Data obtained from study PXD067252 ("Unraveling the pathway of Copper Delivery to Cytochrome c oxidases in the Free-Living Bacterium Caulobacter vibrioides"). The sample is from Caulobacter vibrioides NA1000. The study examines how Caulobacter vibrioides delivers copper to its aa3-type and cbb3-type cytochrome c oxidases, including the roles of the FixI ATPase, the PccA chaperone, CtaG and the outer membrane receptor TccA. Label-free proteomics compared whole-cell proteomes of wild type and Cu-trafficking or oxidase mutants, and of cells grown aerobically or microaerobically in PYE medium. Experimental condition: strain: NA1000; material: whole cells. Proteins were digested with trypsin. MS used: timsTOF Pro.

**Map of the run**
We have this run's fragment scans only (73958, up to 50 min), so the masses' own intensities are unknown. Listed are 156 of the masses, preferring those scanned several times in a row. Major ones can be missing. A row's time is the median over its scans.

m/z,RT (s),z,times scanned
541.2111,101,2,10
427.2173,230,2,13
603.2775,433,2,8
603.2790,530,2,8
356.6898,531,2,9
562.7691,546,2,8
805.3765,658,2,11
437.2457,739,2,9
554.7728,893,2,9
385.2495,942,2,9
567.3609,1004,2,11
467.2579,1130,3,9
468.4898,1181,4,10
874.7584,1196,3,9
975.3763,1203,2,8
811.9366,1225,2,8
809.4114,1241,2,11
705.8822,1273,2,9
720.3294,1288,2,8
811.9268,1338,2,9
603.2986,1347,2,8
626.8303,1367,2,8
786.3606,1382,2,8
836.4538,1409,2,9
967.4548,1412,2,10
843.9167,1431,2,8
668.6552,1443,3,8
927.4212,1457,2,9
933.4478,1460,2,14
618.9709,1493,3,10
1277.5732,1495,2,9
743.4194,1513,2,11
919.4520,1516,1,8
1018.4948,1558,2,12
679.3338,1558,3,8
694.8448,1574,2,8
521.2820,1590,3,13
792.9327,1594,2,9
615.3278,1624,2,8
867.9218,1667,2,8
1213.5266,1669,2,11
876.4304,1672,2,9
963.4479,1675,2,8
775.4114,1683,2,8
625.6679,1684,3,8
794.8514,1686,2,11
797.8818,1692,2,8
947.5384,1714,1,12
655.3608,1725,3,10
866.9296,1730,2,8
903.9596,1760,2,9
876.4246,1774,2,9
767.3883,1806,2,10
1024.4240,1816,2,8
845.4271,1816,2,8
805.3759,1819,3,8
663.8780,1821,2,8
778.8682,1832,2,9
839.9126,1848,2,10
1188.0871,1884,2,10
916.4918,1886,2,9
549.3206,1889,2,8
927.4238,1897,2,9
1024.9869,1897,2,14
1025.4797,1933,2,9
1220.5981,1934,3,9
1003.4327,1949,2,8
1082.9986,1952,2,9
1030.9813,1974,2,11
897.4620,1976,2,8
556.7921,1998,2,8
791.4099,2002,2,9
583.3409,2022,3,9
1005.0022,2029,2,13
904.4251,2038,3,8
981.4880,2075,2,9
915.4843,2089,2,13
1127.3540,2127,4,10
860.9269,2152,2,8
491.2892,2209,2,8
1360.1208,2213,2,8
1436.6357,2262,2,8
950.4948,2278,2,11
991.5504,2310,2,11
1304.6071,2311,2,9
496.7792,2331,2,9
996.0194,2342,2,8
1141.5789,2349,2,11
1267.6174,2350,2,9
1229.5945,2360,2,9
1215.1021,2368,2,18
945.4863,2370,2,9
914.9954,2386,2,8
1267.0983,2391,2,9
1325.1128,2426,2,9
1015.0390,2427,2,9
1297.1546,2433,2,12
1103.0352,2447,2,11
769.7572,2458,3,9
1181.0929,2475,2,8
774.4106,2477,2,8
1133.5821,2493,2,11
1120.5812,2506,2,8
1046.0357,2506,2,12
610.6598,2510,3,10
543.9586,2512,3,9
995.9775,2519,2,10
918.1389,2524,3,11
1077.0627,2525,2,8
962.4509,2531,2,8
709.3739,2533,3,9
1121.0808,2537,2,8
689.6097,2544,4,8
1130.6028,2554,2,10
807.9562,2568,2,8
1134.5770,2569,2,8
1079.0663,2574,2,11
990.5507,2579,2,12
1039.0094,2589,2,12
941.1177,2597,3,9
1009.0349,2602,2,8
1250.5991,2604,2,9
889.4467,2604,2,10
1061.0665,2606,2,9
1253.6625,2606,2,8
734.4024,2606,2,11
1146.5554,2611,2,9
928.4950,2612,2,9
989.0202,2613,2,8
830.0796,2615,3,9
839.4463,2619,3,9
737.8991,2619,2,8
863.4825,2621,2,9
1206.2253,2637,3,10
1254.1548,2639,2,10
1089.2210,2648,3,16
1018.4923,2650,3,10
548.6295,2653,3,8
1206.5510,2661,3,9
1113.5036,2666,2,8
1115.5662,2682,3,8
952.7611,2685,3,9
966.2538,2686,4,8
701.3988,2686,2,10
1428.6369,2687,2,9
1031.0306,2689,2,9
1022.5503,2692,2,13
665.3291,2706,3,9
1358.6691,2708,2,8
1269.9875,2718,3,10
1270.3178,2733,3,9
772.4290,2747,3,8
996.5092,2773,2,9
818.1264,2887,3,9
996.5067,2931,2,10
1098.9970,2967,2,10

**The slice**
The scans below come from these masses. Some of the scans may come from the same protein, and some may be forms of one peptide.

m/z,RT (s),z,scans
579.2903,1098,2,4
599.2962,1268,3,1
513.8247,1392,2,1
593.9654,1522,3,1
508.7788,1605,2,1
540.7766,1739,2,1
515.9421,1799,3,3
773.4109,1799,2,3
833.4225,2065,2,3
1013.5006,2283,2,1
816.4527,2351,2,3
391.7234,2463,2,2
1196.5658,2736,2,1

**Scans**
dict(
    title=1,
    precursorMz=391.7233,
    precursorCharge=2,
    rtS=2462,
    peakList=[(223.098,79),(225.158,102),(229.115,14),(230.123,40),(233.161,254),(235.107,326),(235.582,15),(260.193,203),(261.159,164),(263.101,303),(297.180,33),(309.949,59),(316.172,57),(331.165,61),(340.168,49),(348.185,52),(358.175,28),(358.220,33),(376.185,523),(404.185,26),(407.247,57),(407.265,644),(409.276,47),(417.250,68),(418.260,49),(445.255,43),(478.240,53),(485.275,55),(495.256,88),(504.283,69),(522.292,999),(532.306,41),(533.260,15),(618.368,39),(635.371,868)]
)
Assignment: unidentified

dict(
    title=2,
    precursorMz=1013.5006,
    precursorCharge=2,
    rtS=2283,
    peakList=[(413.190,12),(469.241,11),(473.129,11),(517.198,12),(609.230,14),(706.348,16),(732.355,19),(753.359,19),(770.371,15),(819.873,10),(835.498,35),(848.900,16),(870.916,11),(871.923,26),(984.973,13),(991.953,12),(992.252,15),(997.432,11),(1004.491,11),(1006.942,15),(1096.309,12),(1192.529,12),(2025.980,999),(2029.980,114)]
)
Assignment: VWTTGAHYC(+57.02)DYGILLTR
ID confidence: low
From: Acyl-CoA dehydrogenase (CCNA_02563, A0A0H3C9E8), if the peptide is right
Peak labels: 732.355 = y12-H2O++, 753.359 = b7, 835.498 = y7, 870.916 = y15++, 1004.491 = precursor-H2O++, 2025.980 = precursor

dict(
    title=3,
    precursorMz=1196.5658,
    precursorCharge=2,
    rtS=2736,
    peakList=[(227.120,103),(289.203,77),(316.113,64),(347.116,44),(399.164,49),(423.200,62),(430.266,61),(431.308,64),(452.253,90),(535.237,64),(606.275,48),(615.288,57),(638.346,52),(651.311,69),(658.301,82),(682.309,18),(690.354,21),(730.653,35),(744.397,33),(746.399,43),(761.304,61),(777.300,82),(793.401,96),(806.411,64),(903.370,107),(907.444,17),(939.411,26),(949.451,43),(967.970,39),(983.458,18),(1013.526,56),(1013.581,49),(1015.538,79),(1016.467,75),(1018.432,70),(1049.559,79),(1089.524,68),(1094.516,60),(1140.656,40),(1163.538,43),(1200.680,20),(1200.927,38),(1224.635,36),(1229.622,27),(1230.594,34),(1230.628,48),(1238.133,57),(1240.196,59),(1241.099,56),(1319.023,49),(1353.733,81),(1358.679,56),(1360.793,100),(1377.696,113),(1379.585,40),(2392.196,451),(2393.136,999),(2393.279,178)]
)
Assignment: GEEIWC(+57.02)QLFSEPAGGSDVAALR
ID confidence: fairly high
From: Acyl-CoA dehydrogenase (CCNA_02563, A0A0H3C9E8)
Peak labels: 316.113 = b3, 615.288 = b5, 903.370 = b7, 1013.526 = y11, 1016.467 = b8, 1094.516 = y20-H2O++, 1163.538 = b9, 1229.622 = y13, 1358.679 = y14-H2O, 1379.585 = b11

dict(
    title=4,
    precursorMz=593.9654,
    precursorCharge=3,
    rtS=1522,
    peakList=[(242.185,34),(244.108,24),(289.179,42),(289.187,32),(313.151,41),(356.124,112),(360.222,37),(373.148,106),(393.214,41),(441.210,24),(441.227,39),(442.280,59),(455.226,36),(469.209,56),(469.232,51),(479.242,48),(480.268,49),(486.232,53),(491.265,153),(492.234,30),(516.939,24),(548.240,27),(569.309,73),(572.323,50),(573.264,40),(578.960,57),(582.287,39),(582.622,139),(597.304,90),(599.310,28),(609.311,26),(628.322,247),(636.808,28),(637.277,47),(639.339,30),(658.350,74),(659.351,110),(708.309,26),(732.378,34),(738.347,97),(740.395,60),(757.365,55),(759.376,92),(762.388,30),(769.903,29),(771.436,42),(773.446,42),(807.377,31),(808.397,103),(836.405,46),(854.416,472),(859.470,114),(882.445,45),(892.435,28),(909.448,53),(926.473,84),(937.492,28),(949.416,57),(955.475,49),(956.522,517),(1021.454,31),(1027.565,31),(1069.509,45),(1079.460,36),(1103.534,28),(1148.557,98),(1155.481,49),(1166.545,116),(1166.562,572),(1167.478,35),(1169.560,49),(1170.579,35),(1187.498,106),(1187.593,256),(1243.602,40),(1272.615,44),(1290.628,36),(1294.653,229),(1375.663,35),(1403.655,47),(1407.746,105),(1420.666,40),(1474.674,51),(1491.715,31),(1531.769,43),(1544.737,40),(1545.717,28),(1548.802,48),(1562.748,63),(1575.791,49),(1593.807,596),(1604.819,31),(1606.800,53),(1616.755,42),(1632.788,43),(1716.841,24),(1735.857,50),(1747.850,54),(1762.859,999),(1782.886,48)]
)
Assignment: WGELKPNTPEHMAAAK
ID confidence: high
From: Acyl-CoA dehydrogenase (CCNA_02563, A0A0H3C9E8)
Peak labels: 242.185 = internal LK, 244.108 = b2, 289.187 = y3, 313.151 = internal PNT, 360.222 = y4, 373.148 = b3, 455.226 = b8-NH3++, 469.232 = y9-H2O++, 486.232 = b4, 491.265 = y5, 597.304 = b5-NH3, 628.322 = y6, 636.808 = b11-NH3++, 637.277 = internal PEHMAA, 757.365 = y7, 808.397 = b7-NH3, 836.405 = y8-H2O, 854.416 = y8, 909.448 = b8-NH3, 926.473 = b8, 955.475 = y9, 1069.509 = y10, 1148.557 = y11-H2O, 1166.562 = y11, 1272.615 = b11-NH3, 1294.653 = y12, 1403.655 = b12-NH3, 1407.746 = y13, 1420.666 = b12, 1474.674 = b13-NH3, 1491.715 = b13, 1544.737 = b14-H2O, 1545.717 = b14-NH3, 1562.748 = b14, 1575.791 = y15-H2O, 1593.807 = y15, 1616.755 = b15-NH3

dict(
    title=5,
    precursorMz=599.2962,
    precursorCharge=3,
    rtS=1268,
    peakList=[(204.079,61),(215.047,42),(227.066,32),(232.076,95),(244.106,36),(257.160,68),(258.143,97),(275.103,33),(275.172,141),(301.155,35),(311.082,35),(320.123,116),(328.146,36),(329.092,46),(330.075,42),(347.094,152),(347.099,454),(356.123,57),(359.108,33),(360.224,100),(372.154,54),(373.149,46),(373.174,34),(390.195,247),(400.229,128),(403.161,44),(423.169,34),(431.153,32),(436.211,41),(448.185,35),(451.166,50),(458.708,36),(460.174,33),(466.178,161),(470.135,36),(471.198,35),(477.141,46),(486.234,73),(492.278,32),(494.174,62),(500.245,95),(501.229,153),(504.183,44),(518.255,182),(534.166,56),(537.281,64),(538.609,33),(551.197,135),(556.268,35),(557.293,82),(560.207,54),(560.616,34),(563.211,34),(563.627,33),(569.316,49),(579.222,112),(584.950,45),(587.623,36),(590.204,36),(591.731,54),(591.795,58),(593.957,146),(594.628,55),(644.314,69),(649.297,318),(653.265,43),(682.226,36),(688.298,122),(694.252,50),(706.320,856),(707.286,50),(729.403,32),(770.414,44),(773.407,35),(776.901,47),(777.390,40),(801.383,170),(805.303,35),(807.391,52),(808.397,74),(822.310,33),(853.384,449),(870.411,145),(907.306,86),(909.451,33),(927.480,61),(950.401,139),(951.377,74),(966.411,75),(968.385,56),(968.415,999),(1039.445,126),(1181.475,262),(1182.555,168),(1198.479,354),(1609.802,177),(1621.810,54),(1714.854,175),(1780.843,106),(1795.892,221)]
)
Relative to scan 4, the neutral mass is about 15.99 Da heavier. Shared peaks include scan 4's b2, b3, b4 and y4. Moved by the same mass: scan 4's y6 to 644.314, y8 to 870.411, y11 to 1182.555, y15 to 1609.802.
Assignment: WGELKPNTPEHM(+15.99)AAAK
ID confidence: fairly high
From: Acyl-CoA dehydrogenase (CCNA_02563, A0A0H3C9E8)
Peak labels: 244.106 = b2, 360.224 = y4, 373.149 = b3, 486.234 = b4, 644.314 = y6, 776.901 = y14++, 808.397 = b7-NH3, 853.384 = y8-NH3, 870.411 = y8, 909.451 = b8-NH3, 1182.555 = y11, 1609.802 = y15
Another precursor seems to contribute: C(+57.02)ADFGMQDQK, charge 2, m/z 600.24; its peaks: 232.076 = b2, 275.172 = y2, 347.099 = b3, 390.195 = y3, 518.255 = y4, 649.297 = y5, 706.320 = y6, 968.415 = y8, 1039.445 = y9

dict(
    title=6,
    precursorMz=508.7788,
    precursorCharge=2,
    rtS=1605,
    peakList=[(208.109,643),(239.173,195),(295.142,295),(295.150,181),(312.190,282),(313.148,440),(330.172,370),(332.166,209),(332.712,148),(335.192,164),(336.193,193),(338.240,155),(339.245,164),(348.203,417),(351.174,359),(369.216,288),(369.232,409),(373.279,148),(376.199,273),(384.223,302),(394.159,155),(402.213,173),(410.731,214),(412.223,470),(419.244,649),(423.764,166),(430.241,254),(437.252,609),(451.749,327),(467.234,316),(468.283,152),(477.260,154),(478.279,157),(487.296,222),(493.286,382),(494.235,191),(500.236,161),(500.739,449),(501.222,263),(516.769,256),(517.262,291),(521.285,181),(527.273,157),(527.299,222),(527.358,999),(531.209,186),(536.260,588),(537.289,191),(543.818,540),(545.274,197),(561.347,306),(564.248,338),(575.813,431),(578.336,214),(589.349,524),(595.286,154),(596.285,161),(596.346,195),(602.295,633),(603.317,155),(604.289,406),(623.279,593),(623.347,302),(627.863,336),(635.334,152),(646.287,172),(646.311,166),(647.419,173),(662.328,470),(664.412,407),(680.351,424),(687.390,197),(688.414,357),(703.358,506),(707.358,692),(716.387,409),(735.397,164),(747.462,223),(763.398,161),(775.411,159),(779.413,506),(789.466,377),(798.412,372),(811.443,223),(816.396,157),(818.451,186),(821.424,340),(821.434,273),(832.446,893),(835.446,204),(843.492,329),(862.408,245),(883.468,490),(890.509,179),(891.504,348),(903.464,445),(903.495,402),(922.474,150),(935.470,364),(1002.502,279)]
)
Assignment: IAGGTDEILK
ID confidence: fairly high
From: Acyl-CoA dehydrogenase (CCNA_02563, A0A0H3C9E8)
Peak labels: 373.279 = y3, 775.411 = y7, 832.446 = y8, 903.464 = y9

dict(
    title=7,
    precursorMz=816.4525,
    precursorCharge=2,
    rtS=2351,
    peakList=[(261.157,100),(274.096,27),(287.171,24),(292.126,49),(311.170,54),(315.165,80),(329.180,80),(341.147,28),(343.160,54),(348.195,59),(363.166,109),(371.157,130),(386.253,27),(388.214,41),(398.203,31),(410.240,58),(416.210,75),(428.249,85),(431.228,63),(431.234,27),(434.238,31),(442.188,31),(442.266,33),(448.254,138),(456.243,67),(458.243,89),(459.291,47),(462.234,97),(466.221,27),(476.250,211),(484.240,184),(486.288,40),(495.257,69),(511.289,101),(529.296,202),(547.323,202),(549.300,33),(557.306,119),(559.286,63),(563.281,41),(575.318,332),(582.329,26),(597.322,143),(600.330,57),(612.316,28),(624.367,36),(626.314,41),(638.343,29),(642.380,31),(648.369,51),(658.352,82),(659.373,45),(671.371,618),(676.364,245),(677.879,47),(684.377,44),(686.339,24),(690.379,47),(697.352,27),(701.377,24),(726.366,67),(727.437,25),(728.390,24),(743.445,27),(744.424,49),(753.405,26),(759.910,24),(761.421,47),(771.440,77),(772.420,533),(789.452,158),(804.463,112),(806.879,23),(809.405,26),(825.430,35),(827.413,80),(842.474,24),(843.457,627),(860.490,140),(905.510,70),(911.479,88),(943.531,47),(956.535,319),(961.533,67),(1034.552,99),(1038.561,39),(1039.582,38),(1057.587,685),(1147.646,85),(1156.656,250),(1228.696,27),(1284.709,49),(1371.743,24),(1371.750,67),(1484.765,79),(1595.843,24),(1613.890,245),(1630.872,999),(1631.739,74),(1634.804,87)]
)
Assignment: LFSGAVTLATPDQLAK
ID confidence: high
From: Di-/tripeptide transporter (CCNA_03524, A0A0H3CBT4)
Peak labels: 261.157 = b2, 315.165 = internal SGAV, 329.180 = internal GAVT, 341.147 = internal PDQ, 348.195 = b3, 363.166 = internal FSGA, 442.266 = y4-NH3, 448.254 = a5, 458.243 = b5-H2O, 459.291 = y4, 476.250 = b5, 529.296 = y10++, 547.323 = a6, 557.306 = b6-H2O, 575.318 = b6, 648.369 = a7, 658.352 = b7-H2O, 671.371 = y6, 676.364 = b7, 759.910 = y15++, 771.440 = b8-H2O, 772.420 = y7, 789.452 = b8, 842.474 = b9-H2O, 843.457 = y8, 860.490 = b9, 943.531 = b10-H2O, 956.535 = y9, 961.533 = b10, 1039.582 = y10-H2O, 1057.587 = y10, 1156.656 = y11, 1284.709 = y13, 1371.750 = y14

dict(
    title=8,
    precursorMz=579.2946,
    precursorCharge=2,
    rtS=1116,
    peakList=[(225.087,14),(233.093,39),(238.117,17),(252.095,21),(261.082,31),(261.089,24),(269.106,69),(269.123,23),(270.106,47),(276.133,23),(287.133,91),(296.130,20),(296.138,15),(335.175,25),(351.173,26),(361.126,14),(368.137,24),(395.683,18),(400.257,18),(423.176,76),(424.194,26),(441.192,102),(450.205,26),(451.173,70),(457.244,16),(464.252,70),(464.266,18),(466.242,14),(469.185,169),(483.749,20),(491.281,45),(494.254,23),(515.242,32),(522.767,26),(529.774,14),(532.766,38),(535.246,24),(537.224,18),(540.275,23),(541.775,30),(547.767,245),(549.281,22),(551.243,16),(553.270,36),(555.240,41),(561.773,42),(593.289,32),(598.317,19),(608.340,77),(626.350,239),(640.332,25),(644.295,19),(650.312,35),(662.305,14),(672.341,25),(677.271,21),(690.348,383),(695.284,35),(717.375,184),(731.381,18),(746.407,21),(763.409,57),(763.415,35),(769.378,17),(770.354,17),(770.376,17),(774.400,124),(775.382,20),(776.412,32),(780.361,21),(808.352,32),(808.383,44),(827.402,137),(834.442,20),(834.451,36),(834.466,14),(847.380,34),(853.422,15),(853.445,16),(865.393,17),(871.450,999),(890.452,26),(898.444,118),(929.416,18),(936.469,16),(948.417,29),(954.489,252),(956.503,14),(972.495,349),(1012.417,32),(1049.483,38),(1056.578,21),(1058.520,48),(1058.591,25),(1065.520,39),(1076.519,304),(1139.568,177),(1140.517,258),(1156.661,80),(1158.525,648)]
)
Assignment: GQTPGPESSIGK
ID confidence: fairly high
From: Acyl-CoA dehydrogenase (CCNA_02563, A0A0H3C9E8)
Peak labels: 269.123 = b3-H2O, 270.106 = b3-NH3, 287.133 = b3, 491.281 = y5, 541.775 = y11-H2O++, 555.240 = internal PGPESS, 717.375 = y7, 774.400 = y8, 853.445 = y9-H2O, 871.450 = y9, 954.489 = y10-H2O, 972.495 = y10
Another precursor seems to contribute: EMAHPELGM(+15.99)K, charge 2, m/z 579.77; its peaks: 261.089 = b2, 464.252 = y4, 469.185 = b4, 690.348 = y6, 695.284 = b6, 827.402 = y7, 898.444 = y8, 1012.417 = b9

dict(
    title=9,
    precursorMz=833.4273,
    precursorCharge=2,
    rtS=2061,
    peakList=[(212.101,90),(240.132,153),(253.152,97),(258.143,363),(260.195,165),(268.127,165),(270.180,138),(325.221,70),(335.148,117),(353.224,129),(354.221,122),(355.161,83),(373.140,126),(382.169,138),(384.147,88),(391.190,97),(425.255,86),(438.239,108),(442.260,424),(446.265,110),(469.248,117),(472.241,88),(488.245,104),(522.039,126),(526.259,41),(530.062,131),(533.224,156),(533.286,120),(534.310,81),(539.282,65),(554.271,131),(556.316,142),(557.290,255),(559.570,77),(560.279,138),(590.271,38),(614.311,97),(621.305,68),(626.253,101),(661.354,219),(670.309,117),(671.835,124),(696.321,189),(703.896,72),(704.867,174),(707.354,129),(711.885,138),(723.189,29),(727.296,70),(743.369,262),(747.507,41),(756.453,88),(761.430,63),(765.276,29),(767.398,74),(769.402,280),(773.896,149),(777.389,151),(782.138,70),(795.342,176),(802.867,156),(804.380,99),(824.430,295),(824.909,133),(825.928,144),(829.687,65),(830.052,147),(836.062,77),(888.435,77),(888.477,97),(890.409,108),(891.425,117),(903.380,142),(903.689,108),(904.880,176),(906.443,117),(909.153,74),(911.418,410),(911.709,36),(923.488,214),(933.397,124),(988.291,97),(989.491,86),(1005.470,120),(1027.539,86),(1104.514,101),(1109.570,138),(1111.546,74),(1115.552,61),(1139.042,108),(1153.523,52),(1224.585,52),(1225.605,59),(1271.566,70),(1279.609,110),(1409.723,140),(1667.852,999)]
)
Assignment: EKLADWYVQSEGLK
ID confidence: high
From: Acyl-CoA dehydrogenase (CCNA_02563, A0A0H3C9E8)
Peak labels: 240.132 = b2-H2O, 258.143 = b2, 260.195 = y2, 353.224 = b3-H2O, 442.260 = b4, 446.265 = y4, 533.286 = y5, 539.282 = b5-H2O, 557.290 = b5, 661.354 = y6, 704.867 = y12++, 743.369 = b6, 824.430 = precursor-H2O++, 824.909 = precursor-NH3++, 888.435 = b7-H2O, 906.443 = b7, 923.488 = y8, 1109.570 = y9, 1115.552 = b9-H2O, 1224.585 = y10

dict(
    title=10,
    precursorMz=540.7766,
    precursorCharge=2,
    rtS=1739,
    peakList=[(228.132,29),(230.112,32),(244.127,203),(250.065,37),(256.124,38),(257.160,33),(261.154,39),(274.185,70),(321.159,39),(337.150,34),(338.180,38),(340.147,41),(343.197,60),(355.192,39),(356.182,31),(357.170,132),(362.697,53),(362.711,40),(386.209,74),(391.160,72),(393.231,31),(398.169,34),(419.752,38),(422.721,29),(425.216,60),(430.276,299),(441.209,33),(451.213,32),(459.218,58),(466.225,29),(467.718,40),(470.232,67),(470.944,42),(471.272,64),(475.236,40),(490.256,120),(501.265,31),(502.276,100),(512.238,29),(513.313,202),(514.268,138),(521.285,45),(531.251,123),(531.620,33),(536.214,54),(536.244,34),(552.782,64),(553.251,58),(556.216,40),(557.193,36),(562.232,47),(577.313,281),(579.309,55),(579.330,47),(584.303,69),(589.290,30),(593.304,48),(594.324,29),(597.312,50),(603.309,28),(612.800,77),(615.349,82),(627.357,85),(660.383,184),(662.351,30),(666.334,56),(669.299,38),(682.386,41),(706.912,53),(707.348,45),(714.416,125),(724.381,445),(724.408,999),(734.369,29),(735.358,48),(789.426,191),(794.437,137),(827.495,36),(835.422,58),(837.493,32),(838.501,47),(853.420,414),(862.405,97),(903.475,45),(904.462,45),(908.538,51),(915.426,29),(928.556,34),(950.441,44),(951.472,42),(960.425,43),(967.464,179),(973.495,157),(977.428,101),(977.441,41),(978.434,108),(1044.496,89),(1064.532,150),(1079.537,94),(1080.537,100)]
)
Assignment: LNEFM(+15.99)GVVR
ID confidence: high
From: Probable flagellum biosynthesis repressor protein FlbT (flbT, B8H5S2)
Peak labels: 228.132 = b2, 257.160 = y2-NH3, 274.185 = y2, 340.147 = b3-NH3, 362.697 = y6++, 391.160 = internal NEF, 430.276 = y4, 475.236 = y8-H2O++, 513.313 = y5-CH4SO, 577.313 = y5, 660.383 = y6-CH4SO, 707.348 = y6-NH3, 724.381 = y6, 789.426 = y7-CH4SO, 835.422 = y7-H2O, 853.420 = y7, 950.441 = y8-NH3, 967.464 = y8
Another precursor seems to contribute: TAALPLGQPGR, charge 2, m/z 540.81; its peaks: 244.127 = b3, 627.357 = y6, 724.408 = y7, 837.493 = y8

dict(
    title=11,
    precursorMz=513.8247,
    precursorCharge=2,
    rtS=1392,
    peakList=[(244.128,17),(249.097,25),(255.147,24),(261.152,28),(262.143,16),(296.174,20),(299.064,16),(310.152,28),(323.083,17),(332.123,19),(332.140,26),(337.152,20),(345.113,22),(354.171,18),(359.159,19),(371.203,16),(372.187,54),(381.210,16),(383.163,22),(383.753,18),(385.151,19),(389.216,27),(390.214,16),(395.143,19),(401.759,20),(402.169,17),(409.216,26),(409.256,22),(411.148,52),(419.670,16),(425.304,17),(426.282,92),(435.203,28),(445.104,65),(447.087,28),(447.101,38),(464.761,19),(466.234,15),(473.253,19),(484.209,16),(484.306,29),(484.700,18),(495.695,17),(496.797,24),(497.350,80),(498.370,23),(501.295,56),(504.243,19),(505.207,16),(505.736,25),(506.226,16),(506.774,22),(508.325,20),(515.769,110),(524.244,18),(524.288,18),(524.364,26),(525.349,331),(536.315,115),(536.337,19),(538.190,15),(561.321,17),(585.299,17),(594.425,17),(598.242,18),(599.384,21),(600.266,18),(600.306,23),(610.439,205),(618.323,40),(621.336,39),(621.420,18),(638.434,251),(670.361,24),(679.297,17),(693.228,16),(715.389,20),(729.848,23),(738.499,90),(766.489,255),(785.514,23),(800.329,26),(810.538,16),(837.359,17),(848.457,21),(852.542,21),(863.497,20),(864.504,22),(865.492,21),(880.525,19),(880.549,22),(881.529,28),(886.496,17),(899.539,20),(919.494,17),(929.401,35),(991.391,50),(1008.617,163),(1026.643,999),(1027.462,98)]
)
Assignment: RGVLVLQNK
ID confidence: high
From: Probable flagellum biosynthesis repressor protein FlbT (flbT, B8H5S2)
Peak labels: 244.128 = y2-NH3, 261.152 = y2, 296.174 = b3-NH3, 371.203 = y3-H2O, 372.187 = y3-NH3, 383.753 = b7++, 389.216 = y3, 409.256 = b4-NH3, 426.282 = b4, 508.325 = b5-NH3, 525.349 = b5, 610.439 = a6, 621.420 = b6-NH3, 638.434 = b6, 738.499 = a7, 766.489 = b7, 852.542 = a8, 863.497 = b8-NH3, 864.504 = b8-NH3 iso1, 880.525 = b8, 1026.643 = precursor

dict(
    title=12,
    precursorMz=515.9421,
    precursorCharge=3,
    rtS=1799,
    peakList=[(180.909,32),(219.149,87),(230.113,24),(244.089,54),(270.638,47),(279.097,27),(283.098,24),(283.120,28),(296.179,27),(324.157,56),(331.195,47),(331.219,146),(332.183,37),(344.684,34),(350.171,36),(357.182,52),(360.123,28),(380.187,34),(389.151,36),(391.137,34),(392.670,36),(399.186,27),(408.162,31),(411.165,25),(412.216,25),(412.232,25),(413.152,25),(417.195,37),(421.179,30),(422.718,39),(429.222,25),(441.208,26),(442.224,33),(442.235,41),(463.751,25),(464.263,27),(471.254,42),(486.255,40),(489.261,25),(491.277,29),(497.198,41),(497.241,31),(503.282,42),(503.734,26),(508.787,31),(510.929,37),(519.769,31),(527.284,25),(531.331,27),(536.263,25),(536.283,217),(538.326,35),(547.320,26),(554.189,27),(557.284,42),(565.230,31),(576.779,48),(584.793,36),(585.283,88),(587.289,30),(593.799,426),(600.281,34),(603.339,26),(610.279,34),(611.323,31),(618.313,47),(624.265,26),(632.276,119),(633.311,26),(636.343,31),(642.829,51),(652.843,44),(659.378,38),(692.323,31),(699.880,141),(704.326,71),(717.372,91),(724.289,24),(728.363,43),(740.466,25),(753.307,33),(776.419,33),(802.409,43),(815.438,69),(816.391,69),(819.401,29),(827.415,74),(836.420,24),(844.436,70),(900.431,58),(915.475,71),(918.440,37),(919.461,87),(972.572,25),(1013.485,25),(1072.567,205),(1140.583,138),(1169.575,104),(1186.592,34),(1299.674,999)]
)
Assignment: FVLN(+0.98)GAVVQNGDRR
ID confidence: fairly high
From: Probable flagellum biosynthesis repressor protein FlbT (flbT, B8H5S2)
Peak labels: 219.149 = a2, 331.219 = y2, 422.718 = y7++, 429.222 = y3-NH3, 527.284 = y10-H2O++, 536.283 = y10++, 584.793 = y11-H2O++, 585.283 = y11-NH3++, 593.799 = y11++, 600.281 = y5-NH3, 699.880 = y13++, 827.415 = y7-NH3, 844.436 = y7, 1186.592 = y11, 1299.674 = y12

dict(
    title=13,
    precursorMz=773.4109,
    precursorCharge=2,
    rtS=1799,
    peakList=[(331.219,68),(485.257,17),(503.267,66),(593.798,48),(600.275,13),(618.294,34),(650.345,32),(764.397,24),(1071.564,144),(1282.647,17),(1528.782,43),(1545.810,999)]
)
Assignment: FVLN(+0.98)GAVVQNGDRR
ID confidence: low
Competing matches: FVLNGAVVQN(+0.98)GDRR (low)
From: Probable flagellum biosynthesis repressor protein FlbT (flbT, B8H5S2)
Peak labels (best match): 331.219 = y2, 485.257 = y4-H2O, 503.267 = y4, 593.798 = y11++, 650.345 = y12++, 764.397 = precursor-H2O++, 1071.564 = y10, 1282.647 = y12-NH3, 1545.810 = precursor

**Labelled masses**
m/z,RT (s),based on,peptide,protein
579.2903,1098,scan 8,GQTPGPESSIGK,Acyl-CoA dehydrogenase (A0A0H3C9E8)
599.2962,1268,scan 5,WGELKPNTPEHM(+15.99)AAAK,Acyl-CoA dehydrogenase (A0A0H3C9E8)
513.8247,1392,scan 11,RGVLVLQNK,flbT
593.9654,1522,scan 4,WGELKPNTPEHMAAAK,Acyl-CoA dehydrogenase (A0A0H3C9E8)
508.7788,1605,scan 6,IAGGTDEILK,Acyl-CoA dehydrogenase (A0A0H3C9E8)
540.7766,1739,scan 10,LNEFM(+15.99)GVVR,flbT
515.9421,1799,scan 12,FVLN(+0.98)GAVVQNGDRR,flbT
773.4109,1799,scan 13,FVLN(+0.98)GAVVQNGDRR (site uncertain),flbT
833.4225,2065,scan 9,EKLADWYVQSEGLK,Acyl-CoA dehydrogenase (A0A0H3C9E8)
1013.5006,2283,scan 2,VWTTGAHYC(+57.02)DYGILLTR (uncertain),"Acyl-CoA dehydrogenase (A0A0H3C9E8), if the peptide is right"
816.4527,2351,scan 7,LFSGAVTLATPDQLAK,Di-/tripeptide transporter (A0A0H3CBT4)
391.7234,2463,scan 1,unlabelled,-
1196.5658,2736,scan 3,GEEIWC(+57.02)QLFSEPAGGSDVAALR,Acyl-CoA dehydrogenase (A0A0H3C9E8)

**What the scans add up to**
- Scans 3, 4, 5, 6, 8 and 9: 5 peptides of Acyl-CoA dehydrogenase (CCNA_02563, A0A0H3C9E8). These scans cover residues 31-46, 123-144, 284-297, 310-321 and 369-378 of its 407 residues. Scan 2 may belong here too.
- Scans 10, 11, 12 and 13: 3 peptides of Probable flagellum biosynthesis repressor protein FlbT (flbT, B8H5S2). These scans cover residues 13-34 and 81-89 of its 141 residues.